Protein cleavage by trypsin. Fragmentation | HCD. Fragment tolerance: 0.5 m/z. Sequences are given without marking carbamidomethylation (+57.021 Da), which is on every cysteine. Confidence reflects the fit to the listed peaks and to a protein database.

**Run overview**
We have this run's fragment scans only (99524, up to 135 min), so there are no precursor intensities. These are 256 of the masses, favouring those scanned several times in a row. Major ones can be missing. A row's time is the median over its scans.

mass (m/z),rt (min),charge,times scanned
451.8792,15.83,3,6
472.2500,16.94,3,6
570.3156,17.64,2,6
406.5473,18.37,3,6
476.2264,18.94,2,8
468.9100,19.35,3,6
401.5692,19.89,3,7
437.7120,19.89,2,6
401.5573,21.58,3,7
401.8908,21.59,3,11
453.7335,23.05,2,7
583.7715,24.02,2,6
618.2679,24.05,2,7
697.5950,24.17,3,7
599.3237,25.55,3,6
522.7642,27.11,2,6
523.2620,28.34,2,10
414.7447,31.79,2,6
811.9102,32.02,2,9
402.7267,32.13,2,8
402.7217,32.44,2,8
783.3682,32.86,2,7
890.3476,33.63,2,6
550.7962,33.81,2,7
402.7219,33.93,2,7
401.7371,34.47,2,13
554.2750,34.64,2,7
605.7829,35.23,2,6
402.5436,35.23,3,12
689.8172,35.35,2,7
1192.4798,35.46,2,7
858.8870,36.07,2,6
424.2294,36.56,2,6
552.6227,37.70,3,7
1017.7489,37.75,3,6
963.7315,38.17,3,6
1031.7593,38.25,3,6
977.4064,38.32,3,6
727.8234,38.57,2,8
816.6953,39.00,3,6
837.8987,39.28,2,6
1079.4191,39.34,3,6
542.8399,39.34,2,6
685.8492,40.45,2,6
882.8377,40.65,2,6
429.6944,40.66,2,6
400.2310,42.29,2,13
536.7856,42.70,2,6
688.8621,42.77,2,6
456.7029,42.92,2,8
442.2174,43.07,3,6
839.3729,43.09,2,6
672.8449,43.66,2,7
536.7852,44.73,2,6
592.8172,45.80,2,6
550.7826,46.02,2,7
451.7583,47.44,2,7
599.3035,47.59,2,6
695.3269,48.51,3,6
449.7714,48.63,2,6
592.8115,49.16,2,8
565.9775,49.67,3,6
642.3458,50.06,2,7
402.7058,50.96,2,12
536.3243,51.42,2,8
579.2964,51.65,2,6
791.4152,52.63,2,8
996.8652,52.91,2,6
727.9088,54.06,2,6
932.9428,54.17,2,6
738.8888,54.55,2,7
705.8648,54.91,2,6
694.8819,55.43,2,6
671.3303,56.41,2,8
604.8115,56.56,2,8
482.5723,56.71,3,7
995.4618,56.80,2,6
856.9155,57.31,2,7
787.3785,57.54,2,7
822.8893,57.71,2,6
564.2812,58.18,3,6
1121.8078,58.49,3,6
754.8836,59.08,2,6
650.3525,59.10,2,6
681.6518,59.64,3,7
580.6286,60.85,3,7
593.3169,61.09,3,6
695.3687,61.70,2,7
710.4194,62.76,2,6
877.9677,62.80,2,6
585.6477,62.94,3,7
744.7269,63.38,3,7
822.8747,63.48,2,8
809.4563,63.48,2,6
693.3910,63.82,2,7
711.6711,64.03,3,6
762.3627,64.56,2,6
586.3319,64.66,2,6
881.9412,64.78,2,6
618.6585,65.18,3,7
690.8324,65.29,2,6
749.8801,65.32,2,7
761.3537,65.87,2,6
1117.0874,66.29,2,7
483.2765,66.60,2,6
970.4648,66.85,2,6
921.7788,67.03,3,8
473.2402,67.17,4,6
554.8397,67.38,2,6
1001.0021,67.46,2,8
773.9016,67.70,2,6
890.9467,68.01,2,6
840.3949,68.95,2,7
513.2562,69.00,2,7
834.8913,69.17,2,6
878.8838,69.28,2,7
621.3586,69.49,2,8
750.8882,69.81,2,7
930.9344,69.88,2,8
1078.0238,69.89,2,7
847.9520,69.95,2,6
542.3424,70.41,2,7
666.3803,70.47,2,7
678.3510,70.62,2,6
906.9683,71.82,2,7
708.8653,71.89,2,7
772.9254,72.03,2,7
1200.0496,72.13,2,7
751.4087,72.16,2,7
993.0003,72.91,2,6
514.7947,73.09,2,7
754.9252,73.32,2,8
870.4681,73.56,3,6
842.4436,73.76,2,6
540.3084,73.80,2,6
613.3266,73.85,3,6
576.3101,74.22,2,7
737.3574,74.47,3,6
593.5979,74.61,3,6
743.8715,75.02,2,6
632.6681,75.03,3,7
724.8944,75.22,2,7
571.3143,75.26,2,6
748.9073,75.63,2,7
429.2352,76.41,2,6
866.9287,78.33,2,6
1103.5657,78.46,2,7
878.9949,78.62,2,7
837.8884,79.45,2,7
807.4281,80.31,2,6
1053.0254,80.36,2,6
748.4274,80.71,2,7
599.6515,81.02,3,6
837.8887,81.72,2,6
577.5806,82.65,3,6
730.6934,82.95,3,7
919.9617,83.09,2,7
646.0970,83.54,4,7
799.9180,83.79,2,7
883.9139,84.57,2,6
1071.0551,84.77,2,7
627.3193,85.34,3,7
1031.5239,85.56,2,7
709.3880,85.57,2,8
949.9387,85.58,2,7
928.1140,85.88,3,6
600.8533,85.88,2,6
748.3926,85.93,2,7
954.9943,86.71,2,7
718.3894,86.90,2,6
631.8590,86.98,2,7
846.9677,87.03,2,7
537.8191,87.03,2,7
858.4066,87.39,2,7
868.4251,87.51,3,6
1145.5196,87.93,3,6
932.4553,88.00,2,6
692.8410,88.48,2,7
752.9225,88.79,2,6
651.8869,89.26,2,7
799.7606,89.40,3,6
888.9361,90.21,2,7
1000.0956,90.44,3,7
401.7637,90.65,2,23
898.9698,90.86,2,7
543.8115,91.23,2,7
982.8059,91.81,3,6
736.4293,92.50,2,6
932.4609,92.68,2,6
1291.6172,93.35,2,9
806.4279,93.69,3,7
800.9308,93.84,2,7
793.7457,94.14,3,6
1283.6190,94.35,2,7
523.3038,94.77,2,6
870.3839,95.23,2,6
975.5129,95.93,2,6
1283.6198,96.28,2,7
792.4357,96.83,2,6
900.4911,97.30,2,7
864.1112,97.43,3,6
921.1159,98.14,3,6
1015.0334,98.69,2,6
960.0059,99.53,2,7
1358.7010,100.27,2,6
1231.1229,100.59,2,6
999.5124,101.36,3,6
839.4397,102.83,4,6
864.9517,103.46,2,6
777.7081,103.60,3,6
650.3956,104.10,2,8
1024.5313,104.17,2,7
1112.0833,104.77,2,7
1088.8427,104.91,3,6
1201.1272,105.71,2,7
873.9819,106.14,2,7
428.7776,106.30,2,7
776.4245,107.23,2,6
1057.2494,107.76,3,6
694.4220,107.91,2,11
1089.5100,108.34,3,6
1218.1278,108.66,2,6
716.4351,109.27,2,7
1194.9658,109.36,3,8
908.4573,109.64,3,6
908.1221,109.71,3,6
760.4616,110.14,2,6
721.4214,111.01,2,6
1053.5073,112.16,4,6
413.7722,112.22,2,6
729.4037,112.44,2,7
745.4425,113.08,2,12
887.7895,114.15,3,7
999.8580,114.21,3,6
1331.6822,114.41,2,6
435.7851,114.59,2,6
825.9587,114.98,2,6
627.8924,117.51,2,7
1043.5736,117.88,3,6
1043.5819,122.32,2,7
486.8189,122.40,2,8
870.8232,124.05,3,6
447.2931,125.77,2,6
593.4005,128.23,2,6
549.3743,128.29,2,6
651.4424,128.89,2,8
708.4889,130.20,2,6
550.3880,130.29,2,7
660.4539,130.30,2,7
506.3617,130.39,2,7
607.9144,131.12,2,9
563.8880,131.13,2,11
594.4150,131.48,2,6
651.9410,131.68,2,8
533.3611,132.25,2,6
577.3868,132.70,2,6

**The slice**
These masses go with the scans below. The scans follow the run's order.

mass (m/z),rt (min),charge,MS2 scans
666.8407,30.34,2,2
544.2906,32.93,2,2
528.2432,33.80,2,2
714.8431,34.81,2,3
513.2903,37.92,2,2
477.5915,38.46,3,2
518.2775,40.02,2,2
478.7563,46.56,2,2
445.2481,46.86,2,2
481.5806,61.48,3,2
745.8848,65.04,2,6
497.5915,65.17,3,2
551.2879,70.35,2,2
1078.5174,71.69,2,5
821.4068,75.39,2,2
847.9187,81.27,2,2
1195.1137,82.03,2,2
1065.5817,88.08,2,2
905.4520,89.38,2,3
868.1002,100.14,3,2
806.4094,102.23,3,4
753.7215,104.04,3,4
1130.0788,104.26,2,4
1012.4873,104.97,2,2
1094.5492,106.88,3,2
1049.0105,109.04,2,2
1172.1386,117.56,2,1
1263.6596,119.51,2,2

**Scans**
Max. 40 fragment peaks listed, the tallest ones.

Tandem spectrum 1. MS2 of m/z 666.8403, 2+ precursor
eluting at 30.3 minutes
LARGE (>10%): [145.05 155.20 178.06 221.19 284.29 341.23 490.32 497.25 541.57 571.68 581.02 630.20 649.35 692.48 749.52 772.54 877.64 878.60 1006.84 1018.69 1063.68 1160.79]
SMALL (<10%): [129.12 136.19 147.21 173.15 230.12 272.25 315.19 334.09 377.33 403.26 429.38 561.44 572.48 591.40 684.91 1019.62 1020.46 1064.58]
Top candidate: TAPGEQGTTLTTR (0.99)
Peak assignments: y3 +TTR = 377.33, y4 +L = 490.32, y5 +T = 591.40, y6 +T = 692.48, y7 +G = 749.52, y8 +Q = 877.64, y9 +E = 1006.84, y10 +G = 1063.68, y11 +P = 1160.79, y11 2+ = 581.02, b2 +TA = 173.15, b2-H2O = 155.20, a2 = 145.05, y8 M+1 = 878.60, y10 M+1 = 1064.58

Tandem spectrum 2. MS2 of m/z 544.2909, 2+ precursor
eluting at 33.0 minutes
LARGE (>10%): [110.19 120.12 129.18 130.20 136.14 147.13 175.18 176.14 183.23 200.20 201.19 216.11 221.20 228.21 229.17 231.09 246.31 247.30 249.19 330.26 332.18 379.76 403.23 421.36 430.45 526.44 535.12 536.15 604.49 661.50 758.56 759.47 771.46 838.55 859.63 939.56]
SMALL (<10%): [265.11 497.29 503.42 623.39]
Top candidate: VETPGGGTTLR (0.99)
Peak assignments: y1 +R = 175.18, y6 = 604.49, y7 +G = 661.50, y8 +P = 758.56, y8 2+ = 379.76, y9 +T = 859.63, y9 2+ = 430.45, b2 +VE = 229.17, b3 +T = 330.26, a2 = 201.19, y8 M+1 = 759.47

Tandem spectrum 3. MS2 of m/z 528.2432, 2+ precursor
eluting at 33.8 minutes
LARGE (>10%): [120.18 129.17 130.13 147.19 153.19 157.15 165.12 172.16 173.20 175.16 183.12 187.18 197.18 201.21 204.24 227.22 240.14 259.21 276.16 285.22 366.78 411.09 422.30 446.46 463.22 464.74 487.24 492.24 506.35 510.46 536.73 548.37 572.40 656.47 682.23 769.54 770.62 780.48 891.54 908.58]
Top candidate: FQDENFQK (0.98)
Peak assignments: y1 +K = 147.19, y3 +FQ = 422.30, y6 +DEN = 780.48, y7 +Q = 908.58, b2 +FQ = 276.16, y1-H2O = 129.17, b2-NH3 = 259.21, b7-H2O or y7-NH3 = 891.54

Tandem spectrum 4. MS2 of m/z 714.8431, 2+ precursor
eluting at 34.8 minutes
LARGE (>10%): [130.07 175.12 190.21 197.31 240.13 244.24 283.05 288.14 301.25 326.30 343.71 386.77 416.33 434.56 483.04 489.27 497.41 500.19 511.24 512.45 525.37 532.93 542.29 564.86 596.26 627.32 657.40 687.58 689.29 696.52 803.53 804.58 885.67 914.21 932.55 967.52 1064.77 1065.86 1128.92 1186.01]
Top candidate: DGQPVEGM[Oxidation]VGAQPK (0.90)
Peak assignments: y2 +PK = 244.24, y5 +GAQ = 500.19, y8 +GM[Oxidation]V = 803.53, y9 +E = 932.55, y11 2+ +PV = 564.86, y13 2+ +GQ = 657.40, b3 +DGQ = 301.25, b5 +PV = 497.41, b3-H2O = 283.05

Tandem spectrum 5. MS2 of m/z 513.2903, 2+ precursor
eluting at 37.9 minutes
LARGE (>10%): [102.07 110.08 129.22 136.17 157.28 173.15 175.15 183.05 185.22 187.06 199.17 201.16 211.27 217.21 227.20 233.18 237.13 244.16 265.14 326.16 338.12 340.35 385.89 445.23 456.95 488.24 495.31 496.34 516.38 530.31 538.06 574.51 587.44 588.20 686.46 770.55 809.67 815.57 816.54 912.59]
Top candidate: LPEVAAQAAR (0.99)
Peak assignments: y1 +R = 175.15, y4 +QAA = 445.23, y5 +A = 516.38, y6 +A = 587.44, y7 +V = 686.46, y8 +E = 815.57, y9 +P = 912.59, y9 2+ = 456.95, b2 +LP = 211.27, b3 +E = 340.35, y1-H2O = 157.28, y8 M+1 = 816.54

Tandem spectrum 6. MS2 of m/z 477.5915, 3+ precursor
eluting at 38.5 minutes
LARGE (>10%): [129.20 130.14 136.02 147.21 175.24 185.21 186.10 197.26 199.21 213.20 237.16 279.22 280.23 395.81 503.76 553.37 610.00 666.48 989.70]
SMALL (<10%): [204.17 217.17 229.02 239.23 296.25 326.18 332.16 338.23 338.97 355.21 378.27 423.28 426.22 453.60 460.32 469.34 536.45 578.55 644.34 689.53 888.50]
Top candidate: VLLVTDDENTRR (0.99)
Peak assignments: y1 +R = 175.24, y5 2+ = 338.23, y6 2+ +D = 395.81, y7 2+ +D = 453.60, y8 2+ +T = 503.76, y9 2+ +V = 553.37, y10 2+ +L = 610.00, y11 2+ +L = 666.48, b2 +VL = 213.20, b3 +L = 326.18, y7-NH3 = 888.50, a2 = 185.21

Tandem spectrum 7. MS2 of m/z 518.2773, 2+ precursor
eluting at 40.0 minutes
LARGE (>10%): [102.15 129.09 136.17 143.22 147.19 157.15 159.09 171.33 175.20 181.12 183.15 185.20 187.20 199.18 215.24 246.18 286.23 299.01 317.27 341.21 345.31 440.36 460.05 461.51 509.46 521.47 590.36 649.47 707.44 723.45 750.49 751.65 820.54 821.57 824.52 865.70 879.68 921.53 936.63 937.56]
Top candidate: VGETGAGFAVK (0.99)
Peak assignments: y1 +K = 147.19, y2 +V = 246.18, y3 +A = 317.27, y5 +GF = 521.47, y7 +GA = 649.47, y8 +T = 750.49, y9 +E = 879.68, y9 2+ = 440.36, y10 +G = 936.63, b2 +VG = 157.15, b3 +E = 286.23, a2 or y1-H2O = 129.09, p-H2O 2+ = 509.46, y8 M+1 = 751.65, y10 M+1 = 937.56

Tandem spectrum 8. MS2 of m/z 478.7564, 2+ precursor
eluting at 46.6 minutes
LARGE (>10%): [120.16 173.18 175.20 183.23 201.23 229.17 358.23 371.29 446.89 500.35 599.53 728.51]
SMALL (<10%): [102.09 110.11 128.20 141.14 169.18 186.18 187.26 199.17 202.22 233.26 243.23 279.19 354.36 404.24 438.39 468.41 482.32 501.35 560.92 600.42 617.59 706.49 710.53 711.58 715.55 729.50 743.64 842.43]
Top candidate: DLEVEPVR (0.99)
Peak assignments: y1 +R = 175.20, y3 +PV = 371.29, y4 +E = 500.35, y5 +V = 599.53, y6 +E = 728.51, b2 +DL = 229.17, b3 +E = 358.23, y3-NH3 = 354.36, y4-H2O = 482.32, y6-H2O = 710.53, a2 = 201.23, y4 M+1 = 501.35, y5 M+1 = 600.42, y6 M+1 = 729.50

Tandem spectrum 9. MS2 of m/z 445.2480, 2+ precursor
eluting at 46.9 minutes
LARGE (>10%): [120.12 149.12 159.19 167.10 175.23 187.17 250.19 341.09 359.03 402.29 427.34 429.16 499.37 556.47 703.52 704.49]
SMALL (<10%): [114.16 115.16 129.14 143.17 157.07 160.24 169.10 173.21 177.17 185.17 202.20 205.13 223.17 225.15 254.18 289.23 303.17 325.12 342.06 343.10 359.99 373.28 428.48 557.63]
Top candidate: SVFGPVGAR (0.99)
Peak assignments: y1 +R = 175.23, y3 +GA = 303.17, y4 +V = 402.29, y5 +P = 499.37, y5 2+ = 250.19, y6 +G = 556.47, y7 +F = 703.52, b2 +SV = 187.17, y1-H2O = 157.07, b2-H2O = 169.10, b4-H2O = 373.28, a2 = 159.19, imm. F = 120.12, y6 M+1 = 557.63, y7 M+1 = 704.49

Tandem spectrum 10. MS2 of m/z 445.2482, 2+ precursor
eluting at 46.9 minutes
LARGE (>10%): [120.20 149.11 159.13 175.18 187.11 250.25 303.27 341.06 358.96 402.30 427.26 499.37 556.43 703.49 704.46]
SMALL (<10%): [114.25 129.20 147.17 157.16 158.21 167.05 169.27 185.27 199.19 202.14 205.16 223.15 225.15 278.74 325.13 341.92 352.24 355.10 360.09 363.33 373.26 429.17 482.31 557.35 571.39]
The same precursor as scan 9 and at about the same time. Shared peaks include that scan's b2, y1, y3, y4, y5, y5 2+, y6 and y7.
Top candidate: SVFGPVGAR (0.99)
Peak assignments: y1 +R = 175.18, y3 +GA = 303.27, y4 +V = 402.30, y5 +P = 499.37, y5 2+ = 250.25, y6 +G = 556.43, y6 2+ = 278.74, y7 +F = 703.49, y7 2+ = 352.24, b2 +SV = 187.11, y1-H2O = 157.16, y5-NH3 = 482.31, b2-H2O = 169.27, b4-H2O = 373.26, a2 = 159.13, a4 = 363.33, imm. F = 120.20, y6 M+1 = 557.35, y7 M+1 = 704.46

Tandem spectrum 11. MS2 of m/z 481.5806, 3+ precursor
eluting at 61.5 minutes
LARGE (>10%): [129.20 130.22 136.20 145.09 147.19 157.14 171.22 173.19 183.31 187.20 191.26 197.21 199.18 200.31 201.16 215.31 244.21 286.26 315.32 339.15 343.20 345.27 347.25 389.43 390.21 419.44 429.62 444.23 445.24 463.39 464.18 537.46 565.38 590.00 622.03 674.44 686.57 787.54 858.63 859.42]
Top candidate: AELN[Deamidated]GVALHFEGGK (0.85) / another sequence or form (0.15)
Peak assignments: y1 +K = 147.19, y4 +EGG = 390.21, y5 +F = 537.46, y6 +H = 674.44, y7 +L = 787.54, y8 +A = 858.63, y10 3+ +GV = 339.15, y11 2+ +N[Deamidated] = 565.38, y12 2+ +L = 622.03, y13 2+ +E = 686.57, b2 +AE = 201.16, b4 2+ +LN[Deamidated] = 215.31, y1-H2O = 129.20, y2-NH3 = 187.20, y3-NH3 = 244.21, a2 = 173.19, a3 = 286.26

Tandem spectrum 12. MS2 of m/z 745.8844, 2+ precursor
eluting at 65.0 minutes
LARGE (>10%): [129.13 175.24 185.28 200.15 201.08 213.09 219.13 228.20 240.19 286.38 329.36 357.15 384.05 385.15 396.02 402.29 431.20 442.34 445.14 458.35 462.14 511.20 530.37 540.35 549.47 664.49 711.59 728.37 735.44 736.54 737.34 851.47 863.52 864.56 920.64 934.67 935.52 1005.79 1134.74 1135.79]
Top candidate: VSAVEAAQADFVQR (0.99)
Peak assignments: y1 +R = 175.24, y3 +VQ = 402.29, y4 +F = 549.47, y5 +D = 664.49, y6 +A = 735.44, y7 +Q = 863.52, y8 +A = 934.67, y9 +A = 1005.79, y10 +E = 1134.74, b4 = 357.15, b3-H2O = 240.19, b6-NH3 = 540.35, a5 = 458.35, y7 M+1 = 864.56, y8 M+1 = 935.52, y10 M+1 = 1135.79

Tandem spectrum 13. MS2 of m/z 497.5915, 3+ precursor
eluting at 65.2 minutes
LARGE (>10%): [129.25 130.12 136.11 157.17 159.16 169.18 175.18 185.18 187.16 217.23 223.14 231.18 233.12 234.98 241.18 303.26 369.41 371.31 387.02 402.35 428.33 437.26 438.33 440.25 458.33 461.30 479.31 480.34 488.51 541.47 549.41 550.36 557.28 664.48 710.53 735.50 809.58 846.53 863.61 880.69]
Same neutral mass as scan 12, at another charge and at about the same time. The peaks in common include that scan's y1, y3, y4, y5, y6 and y7.
Top candidate: VSAVEAAQADFVQR (0.99)
Peak assignments: y1 +R = 175.18, y2 +Q = 303.26, y3 +V = 402.35, y4 +F = 549.41, y5 +D = 664.48, y6 +A = 735.50, y7 +Q = 863.61, b2 +VS = 187.16, b6 = 557.28, y1-H2O = 157.17, y7-NH3 = 846.53, b2-H2O = 169.18, a2 = 159.16, a5 = 458.33

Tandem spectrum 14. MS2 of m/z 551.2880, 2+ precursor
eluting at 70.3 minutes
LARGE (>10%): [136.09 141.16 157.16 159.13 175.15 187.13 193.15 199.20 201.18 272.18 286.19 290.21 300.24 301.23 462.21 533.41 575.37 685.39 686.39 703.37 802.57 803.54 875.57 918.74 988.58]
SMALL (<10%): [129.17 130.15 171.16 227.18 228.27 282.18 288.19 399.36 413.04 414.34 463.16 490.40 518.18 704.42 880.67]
Top candidate: LWVQLGDDR (0.99)
Peak assignments: y1 +R = 175.15, y2 +D = 290.21, y4 +GD = 462.21, y5 +L = 575.37, y5 2+ = 288.19, y6 +Q = 703.37, y7 +V = 802.57, y8 +W = 988.58, b2 +LW = 300.24, b3 +V = 399.36, y1-H2O = 157.16, y6-H2O = 685.39, b2-H2O = 282.18, a2 = 272.18, imm. W = 159.13, y4 M+1 = 463.16, y6 M+1 = 704.42, y7 M+1 = 803.54

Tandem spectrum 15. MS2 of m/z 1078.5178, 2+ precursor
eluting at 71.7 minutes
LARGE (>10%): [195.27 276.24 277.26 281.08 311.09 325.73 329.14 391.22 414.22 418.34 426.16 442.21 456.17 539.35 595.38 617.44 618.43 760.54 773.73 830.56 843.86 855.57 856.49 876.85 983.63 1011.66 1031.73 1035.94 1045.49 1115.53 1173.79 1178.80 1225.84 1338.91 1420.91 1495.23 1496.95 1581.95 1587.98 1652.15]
Top candidate: GTVSTESGVLNQQPYGFN[Deamidated]TR (0.98)
Peak assignments: y2 +TR = 276.24, y3 +N[Deamidated] = 391.22, y5 +GF = 595.38, y7 +PY = 855.57, y8 +Q = 983.63, y10 +NQ = 1225.84, y11 +L = 1338.91, y13 +GV = 1495.23, y14 +S = 1581.95, b11 = 1045.49, b12 +Q = 1173.79, y12-NH3 = 1420.91, a5 = 418.34, y7 M+1 = 856.49

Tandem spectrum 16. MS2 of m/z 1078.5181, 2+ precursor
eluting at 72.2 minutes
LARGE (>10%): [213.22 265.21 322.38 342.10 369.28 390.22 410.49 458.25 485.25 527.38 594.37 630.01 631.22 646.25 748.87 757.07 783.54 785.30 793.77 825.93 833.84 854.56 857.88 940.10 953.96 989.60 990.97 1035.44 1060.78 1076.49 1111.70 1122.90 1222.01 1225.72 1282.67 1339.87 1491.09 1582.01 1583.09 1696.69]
Top candidate: GTVSTESGVLNQQ[Deamidated]PYGFNTR (0.30) / GTVSTESGVLNQ[Deamidated]QPYGFNTR (0.30) / GTVSTESGVLN[Deamidated]QQPYGFNTR (0.20) / another sequence or form (0.20)
Localization is not certain.
Peak assignments under the best match: y3 +NTR = 390.22, y5 +GF = 594.37, y7 +PY = 854.56, y9 +QQ[Deamidated] = 1111.70, y10 +N = 1225.72, y14 = 1582.01, y14 M+1 = 1583.09

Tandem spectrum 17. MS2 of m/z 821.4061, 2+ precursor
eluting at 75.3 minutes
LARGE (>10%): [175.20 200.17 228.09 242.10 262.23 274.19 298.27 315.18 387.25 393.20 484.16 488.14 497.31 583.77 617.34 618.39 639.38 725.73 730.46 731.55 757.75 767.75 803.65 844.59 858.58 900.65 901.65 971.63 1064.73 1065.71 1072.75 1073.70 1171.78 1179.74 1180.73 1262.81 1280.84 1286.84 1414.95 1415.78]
Top candidate: NLGADVTILQDDPDR (0.99)
Peak assignments: y1 +R = 175.20, y3 +PD = 387.25, y5 +DD = 617.34, y7 +LQ = 858.58, y8 +I = 971.63, y9 +T = 1072.75, y10 +V = 1171.78, y11 +D = 1286.84, y13 +GA = 1414.95, b2 +NL = 228.09, b8-NH3 = 767.75, a2 = 200.17, y9 M+1 = 1073.70, y13 M+1 = 1415.78

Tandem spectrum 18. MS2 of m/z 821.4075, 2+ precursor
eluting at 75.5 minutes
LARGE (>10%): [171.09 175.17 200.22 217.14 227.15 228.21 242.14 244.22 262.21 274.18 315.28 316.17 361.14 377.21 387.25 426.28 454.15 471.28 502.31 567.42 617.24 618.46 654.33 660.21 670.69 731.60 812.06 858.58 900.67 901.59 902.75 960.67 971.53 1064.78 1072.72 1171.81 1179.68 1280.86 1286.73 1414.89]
The same precursor as scan 17 and at about the same time. Shared peaks include that scan's y3, y5, y7, y8, y9, y10, y11 and y13.
Top candidate: NLGADVTILQDDPDR (0.99)
Peak assignments: y1 +R = 175.17, y3 +PD = 387.25, y4 +D = 502.31, y5 +D = 617.24, y7 +LQ = 858.58, y8 +I = 971.53, y9 +T = 1072.72, y10 +V = 1171.81, y11 +D = 1286.73, y13 +GA = 1414.89, b2 +NL = 228.21, b5 +GAD = 471.28, y12-H2O 2+ = 670.69, b5-NH3 = 454.15, b7-NH3 = 654.33, a2 = 200.22

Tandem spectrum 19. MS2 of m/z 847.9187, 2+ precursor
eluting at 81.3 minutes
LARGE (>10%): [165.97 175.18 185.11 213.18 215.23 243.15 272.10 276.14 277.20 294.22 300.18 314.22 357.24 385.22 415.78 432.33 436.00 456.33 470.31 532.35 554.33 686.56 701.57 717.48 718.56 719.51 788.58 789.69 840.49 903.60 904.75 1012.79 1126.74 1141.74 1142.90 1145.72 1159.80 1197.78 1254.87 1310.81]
Top candidate: IEAALADKEAELM[Oxidation]QF (0.99)
Peak assignments: y1 +F = 165.97, y2 +Q = 294.22, y4 +LM[Oxidation] = 554.33, y9 = 1126.74, y10 +A = 1197.78, y11 +L = 1310.81, b2 +IE = 243.15, b3 +A = 314.22, b4 +A = 385.22, b10 = 1012.79, b11 +E = 1141.74, b12 +L = 1254.87, b13 2+ +M[Oxidation] = 701.57, y2-H2O = 276.14, a2 = 215.23, a4 = 357.24, a5 = 470.31, b11 M+1 = 1142.90

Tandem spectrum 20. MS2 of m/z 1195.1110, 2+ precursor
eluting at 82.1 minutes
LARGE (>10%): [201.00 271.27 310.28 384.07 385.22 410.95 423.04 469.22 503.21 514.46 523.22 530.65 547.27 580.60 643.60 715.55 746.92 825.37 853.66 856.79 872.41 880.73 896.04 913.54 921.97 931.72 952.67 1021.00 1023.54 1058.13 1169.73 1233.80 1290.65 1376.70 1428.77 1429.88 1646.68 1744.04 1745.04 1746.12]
Top candidate: IYVGNVPIGDGAPIAVQSM[Oxidation]TNTR (0.90)
Peak assignments: y7 = 853.66, y8 +V = 952.67, y9 +A = 1023.54, y11 +PI = 1233.80, y16 = 1646.68, y17 +P = 1744.04, b5 = 547.27, b8 +VPI = 856.79, b9 +G = 913.54, y17 M+1 = 1745.04

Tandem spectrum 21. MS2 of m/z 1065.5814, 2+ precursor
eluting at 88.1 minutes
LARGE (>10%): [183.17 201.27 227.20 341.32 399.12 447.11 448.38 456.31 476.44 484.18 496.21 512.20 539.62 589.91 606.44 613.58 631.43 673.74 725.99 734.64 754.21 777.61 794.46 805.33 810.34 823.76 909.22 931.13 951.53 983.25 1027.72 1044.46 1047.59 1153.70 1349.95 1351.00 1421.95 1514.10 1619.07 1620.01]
Top candidate: [Acetyl]-TTGPIPTAPVTTGAPLGAAAAPR (0.90)
Peak assignments: y7 = 613.58, y9 +PL = 823.76, y11 +GA = 951.53, y11 2+ = 476.44, y13 +TT = 1153.70, y15 +PV = 1349.95, y18 +PTA = 1619.07, y18 2+ = 810.34, b4 = 399.12, b5 +I = 512.20, b2-H2O = 227.20, y15 M+1 = 1351.00, y18 M+1 = 1620.01

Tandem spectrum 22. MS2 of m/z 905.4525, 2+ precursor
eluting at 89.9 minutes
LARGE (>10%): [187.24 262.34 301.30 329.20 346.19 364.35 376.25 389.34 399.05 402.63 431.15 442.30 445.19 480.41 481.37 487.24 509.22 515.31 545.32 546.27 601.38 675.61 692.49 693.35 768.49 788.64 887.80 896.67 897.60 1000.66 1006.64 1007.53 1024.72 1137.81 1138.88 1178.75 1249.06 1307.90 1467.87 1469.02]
Top candidate: ITQCGLIQGFPDGTFR (0.90)
Peak assignments: y4 = 480.41, y6 +PD = 692.49, y9 +QGF = 1024.72, y10 +I = 1137.81, y12 +GL = 1307.90, y13 +C = 1467.87, y9-H2O = 1006.64, b7-H2O = 768.49, a2 = 187.24, y4 M+1 = 481.37, y6 M+1 = 693.35, y10 M+1 = 1138.88, y13 M+1 = 1469.02

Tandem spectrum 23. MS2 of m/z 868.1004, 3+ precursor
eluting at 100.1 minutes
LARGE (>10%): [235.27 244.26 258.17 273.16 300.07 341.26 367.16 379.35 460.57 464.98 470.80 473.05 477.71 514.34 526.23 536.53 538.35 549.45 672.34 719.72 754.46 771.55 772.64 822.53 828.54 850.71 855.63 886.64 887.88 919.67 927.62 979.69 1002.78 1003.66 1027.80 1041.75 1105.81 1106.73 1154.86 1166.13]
Top candidate: PVSMGEAVGVVAAESIGEPGTQLTM[Oxidation]R (0.90)
Peak assignments: y4 = 536.53, y7 +GTQ = 822.53, y8 +P = 919.67, y8 2+ = 460.57, y10 +GE = 1105.81, b7 = 672.34, b8 +V = 771.55, b9 +G = 828.54, b10 +V = 927.62, b12 2+ +VA = 549.45, b8 M+1 = 772.64, y10 M+1 = 1106.73

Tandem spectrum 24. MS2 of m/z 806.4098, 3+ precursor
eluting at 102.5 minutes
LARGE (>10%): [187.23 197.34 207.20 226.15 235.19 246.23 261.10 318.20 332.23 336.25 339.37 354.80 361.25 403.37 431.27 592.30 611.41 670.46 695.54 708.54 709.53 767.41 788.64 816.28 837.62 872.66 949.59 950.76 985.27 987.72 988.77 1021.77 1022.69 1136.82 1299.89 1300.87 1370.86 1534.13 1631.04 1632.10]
Top candidate: AYTLPQLPYAYDALEPHIDAR (0.99)
Peak assignments: y2 +AR = 246.23, y3 +D = 361.25, y5 +HI = 611.41, y6 +P = 708.54, y6 2+ = 354.80, y7 +E = 837.62, y8 +L = 950.76, y9 +A = 1021.77, y10 +D = 1136.82, y11 +Y = 1299.89, y12 +A = 1370.86, y13 +Y = 1534.13, y13 2+ = 767.41, y14 +P = 1631.04, y14 2+ = 816.28, y15 2+ +L = 872.66, y17 2+ +PQ = 985.27, b2 +AY = 235.19, b3 +T = 336.25, b3-H2O = 318.20, b4-H2O = 431.27, a2 = 207.20, y6 M+1 = 709.53, y9 M+1 = 1022.69, y11 M+1 = 1300.87, y14 M+1 = 1632.10

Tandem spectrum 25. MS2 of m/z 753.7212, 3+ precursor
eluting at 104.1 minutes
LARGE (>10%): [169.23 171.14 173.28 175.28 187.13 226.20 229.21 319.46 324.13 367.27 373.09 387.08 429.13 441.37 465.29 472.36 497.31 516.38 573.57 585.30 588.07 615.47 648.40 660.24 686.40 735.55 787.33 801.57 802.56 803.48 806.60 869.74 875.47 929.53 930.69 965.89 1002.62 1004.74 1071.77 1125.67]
Top candidate: TAVSYLGLLDPQAEDITPEAR (0.90)
Peak assignments: y1 +R = 175.28, y4 +PEA = 472.36, y5 +T = 573.57, y6 +I = 686.40, y7 +D = 801.57, y8 +E = 930.69, y16 2+ = 869.74, b2 +TA = 173.28, y7 M+1 = 802.56

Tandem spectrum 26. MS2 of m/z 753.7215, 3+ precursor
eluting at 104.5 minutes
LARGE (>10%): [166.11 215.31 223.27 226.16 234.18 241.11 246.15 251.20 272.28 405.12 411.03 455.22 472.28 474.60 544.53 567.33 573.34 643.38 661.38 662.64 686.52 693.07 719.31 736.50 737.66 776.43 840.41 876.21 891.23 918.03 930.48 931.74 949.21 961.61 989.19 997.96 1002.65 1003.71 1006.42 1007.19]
Same precursor as scan 25 and at about the same time. Recurring here: scan 25's y4, y5, y6 and y8.
Top candidate: TAVSYLGLLDPQAEDITPEAR (0.90)
Peak assignments: y2 +AR = 246.15, y4 +PE = 472.28, y5 +T = 573.34, y6 +I = 686.52, y8 +ED = 930.48, b3 +TAV = 272.28, y4-NH3 = 455.22

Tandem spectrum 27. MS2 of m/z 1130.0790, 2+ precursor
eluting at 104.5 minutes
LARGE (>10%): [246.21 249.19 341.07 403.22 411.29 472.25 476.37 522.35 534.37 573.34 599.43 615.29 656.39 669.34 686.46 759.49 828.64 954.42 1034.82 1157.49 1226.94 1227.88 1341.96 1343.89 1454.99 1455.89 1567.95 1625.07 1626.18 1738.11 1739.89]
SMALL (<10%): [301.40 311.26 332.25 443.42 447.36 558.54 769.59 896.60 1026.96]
Same neutral mass as scan 26, in a different charge state and at about the same time. Shared peaks include scan 26's y2, y4, y5 and y6.
Top candidate: TAVSYLGLLDPQAEDITPEAR (0.99)
Peak assignments: y2 +AR = 246.21, y4 +PE = 472.25, y5 +T = 573.34, y6 +I = 686.46, y11 = 1226.94, y12 +D = 1341.96, y13 +L = 1454.99, y14 +L = 1567.95, y15 +G = 1625.07, y16 +L = 1738.11, b5 = 522.35, y11 M+1 = 1227.88, y13 M+1 = 1455.89, y15 M+1 = 1626.18

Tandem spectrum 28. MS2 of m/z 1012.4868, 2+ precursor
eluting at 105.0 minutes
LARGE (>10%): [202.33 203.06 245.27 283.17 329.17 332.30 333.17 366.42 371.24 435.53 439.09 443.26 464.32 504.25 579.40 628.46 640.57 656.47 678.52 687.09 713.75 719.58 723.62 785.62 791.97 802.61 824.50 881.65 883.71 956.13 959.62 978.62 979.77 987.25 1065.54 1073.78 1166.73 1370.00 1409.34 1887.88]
Top candidate: MTDSELM[Oxidation]QLSEQVGQALK (0.55) / another sequence or form (0.45)
Peak assignments: y9 = 959.62, b7 = 824.50, b9 +QL = 1065.54, b12 +SEQ = 1409.34

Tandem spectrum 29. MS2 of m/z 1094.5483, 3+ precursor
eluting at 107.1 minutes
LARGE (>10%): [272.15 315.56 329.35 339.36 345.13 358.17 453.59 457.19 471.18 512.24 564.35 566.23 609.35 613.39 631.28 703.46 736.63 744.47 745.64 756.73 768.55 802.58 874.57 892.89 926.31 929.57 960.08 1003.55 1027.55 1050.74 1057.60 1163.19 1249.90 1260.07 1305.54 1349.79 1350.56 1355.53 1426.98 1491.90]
Top candidate: unidentified

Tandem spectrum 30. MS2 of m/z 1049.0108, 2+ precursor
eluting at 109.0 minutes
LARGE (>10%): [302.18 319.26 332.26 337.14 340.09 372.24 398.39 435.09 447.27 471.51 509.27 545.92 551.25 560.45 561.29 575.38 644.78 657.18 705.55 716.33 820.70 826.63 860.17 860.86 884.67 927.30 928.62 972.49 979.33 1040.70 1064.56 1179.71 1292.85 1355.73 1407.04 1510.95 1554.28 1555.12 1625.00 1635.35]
Top candidate: ATDGQAFDLDGSVFLLDAGGK (0.90)
Peak assignments: y4 = 332.26, y5 +D = 447.27, y6 +L = 560.45, y8 +FL = 820.70, y14 = 1407.04, y15 +F = 1554.28, y16 +A = 1625.00, y15 M+1 = 1555.12

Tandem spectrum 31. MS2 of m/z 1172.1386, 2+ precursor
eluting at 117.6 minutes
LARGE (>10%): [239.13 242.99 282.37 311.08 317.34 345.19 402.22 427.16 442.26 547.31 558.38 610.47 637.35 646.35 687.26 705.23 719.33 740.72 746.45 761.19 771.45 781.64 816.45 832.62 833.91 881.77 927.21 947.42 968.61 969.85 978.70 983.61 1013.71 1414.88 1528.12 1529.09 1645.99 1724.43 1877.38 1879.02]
Top candidate: ANPAIADYPFTTLSPILGVVQR (0.90)
Peak assignments: y3 +VQR = 402.22, y5 +GV = 558.38, y8 +PIL = 881.77, y9 +S = 968.61, y14 = 1528.12, y17 +ADY = 1877.38, b8 = 816.45, y14 M+1 = 1529.09

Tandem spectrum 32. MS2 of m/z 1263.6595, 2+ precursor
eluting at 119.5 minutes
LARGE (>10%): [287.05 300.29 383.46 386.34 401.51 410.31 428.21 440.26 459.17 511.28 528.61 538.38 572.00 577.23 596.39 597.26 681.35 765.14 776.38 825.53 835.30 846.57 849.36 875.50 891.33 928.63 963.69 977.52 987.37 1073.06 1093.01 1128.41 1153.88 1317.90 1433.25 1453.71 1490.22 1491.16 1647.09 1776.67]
Top candidate: ADALFYTVGVGASAISQIAQTTDVK (0.60) / another sequence or form (0.40)
Peak assignments: y8 = 875.50, y14 = 1433.25, y15 +G = 1490.22, b6 or y13 2+ = 681.35, y15 M+1 = 1491.16

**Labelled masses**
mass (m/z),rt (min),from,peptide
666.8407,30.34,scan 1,TAPGEQGTTLTTR
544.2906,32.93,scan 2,VETPGGGTTLR
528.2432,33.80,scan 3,FQDENFQK
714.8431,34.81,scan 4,DGQPVEGM[Oxidation]VGAQPK
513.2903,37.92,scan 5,LPEVAAQAAR
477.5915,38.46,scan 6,VLLVTDDENTRR
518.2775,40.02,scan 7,VGETGAGFAVK
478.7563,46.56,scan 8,DLEVEPVR
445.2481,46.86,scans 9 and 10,SVFGPVGAR
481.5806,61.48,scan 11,AELN[Deamidated]GVALHFEGGK
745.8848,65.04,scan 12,VSAVEAAQADFVQR
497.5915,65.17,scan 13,VSAVEAAQADFVQR
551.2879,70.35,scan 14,LWVQLGDDR
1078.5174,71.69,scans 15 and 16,GTVSTESGVLNQQPYGFN[Deamidated]TR
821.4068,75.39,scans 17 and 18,NLGADVTILQDDPDR
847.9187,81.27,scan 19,IEAALADKEAELM[Oxidation]QF
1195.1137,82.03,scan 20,IYVGNVPIGDGAPIAVQSM[Oxidation]TNTR
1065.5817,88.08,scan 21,[Acetyl]-TTGPIPTAPVTTGAPLGAAAAPR
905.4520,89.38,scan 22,ITQCGLIQGFPDGTFR
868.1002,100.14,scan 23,PVSMGEAVGVVAAESIGEPGTQLTM[Oxidation]R
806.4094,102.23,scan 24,AYTLPQLPYAYDALEPHIDAR
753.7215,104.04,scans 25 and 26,TAVSYLGLLDPQAEDITPEAR
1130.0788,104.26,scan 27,TAVSYLGLLDPQAEDITPEAR
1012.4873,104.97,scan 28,MTDSELM[Oxidation]QLSEQVGQALK (uncertain)
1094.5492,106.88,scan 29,no label
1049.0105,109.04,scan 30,ATDGQAFDLDGSVFLLDAGGK
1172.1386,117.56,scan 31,ANPAIADYPFTTLSPILGVVQR
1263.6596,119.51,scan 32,ADALFYTVGVGASAISQIAQTTDVK (uncertain)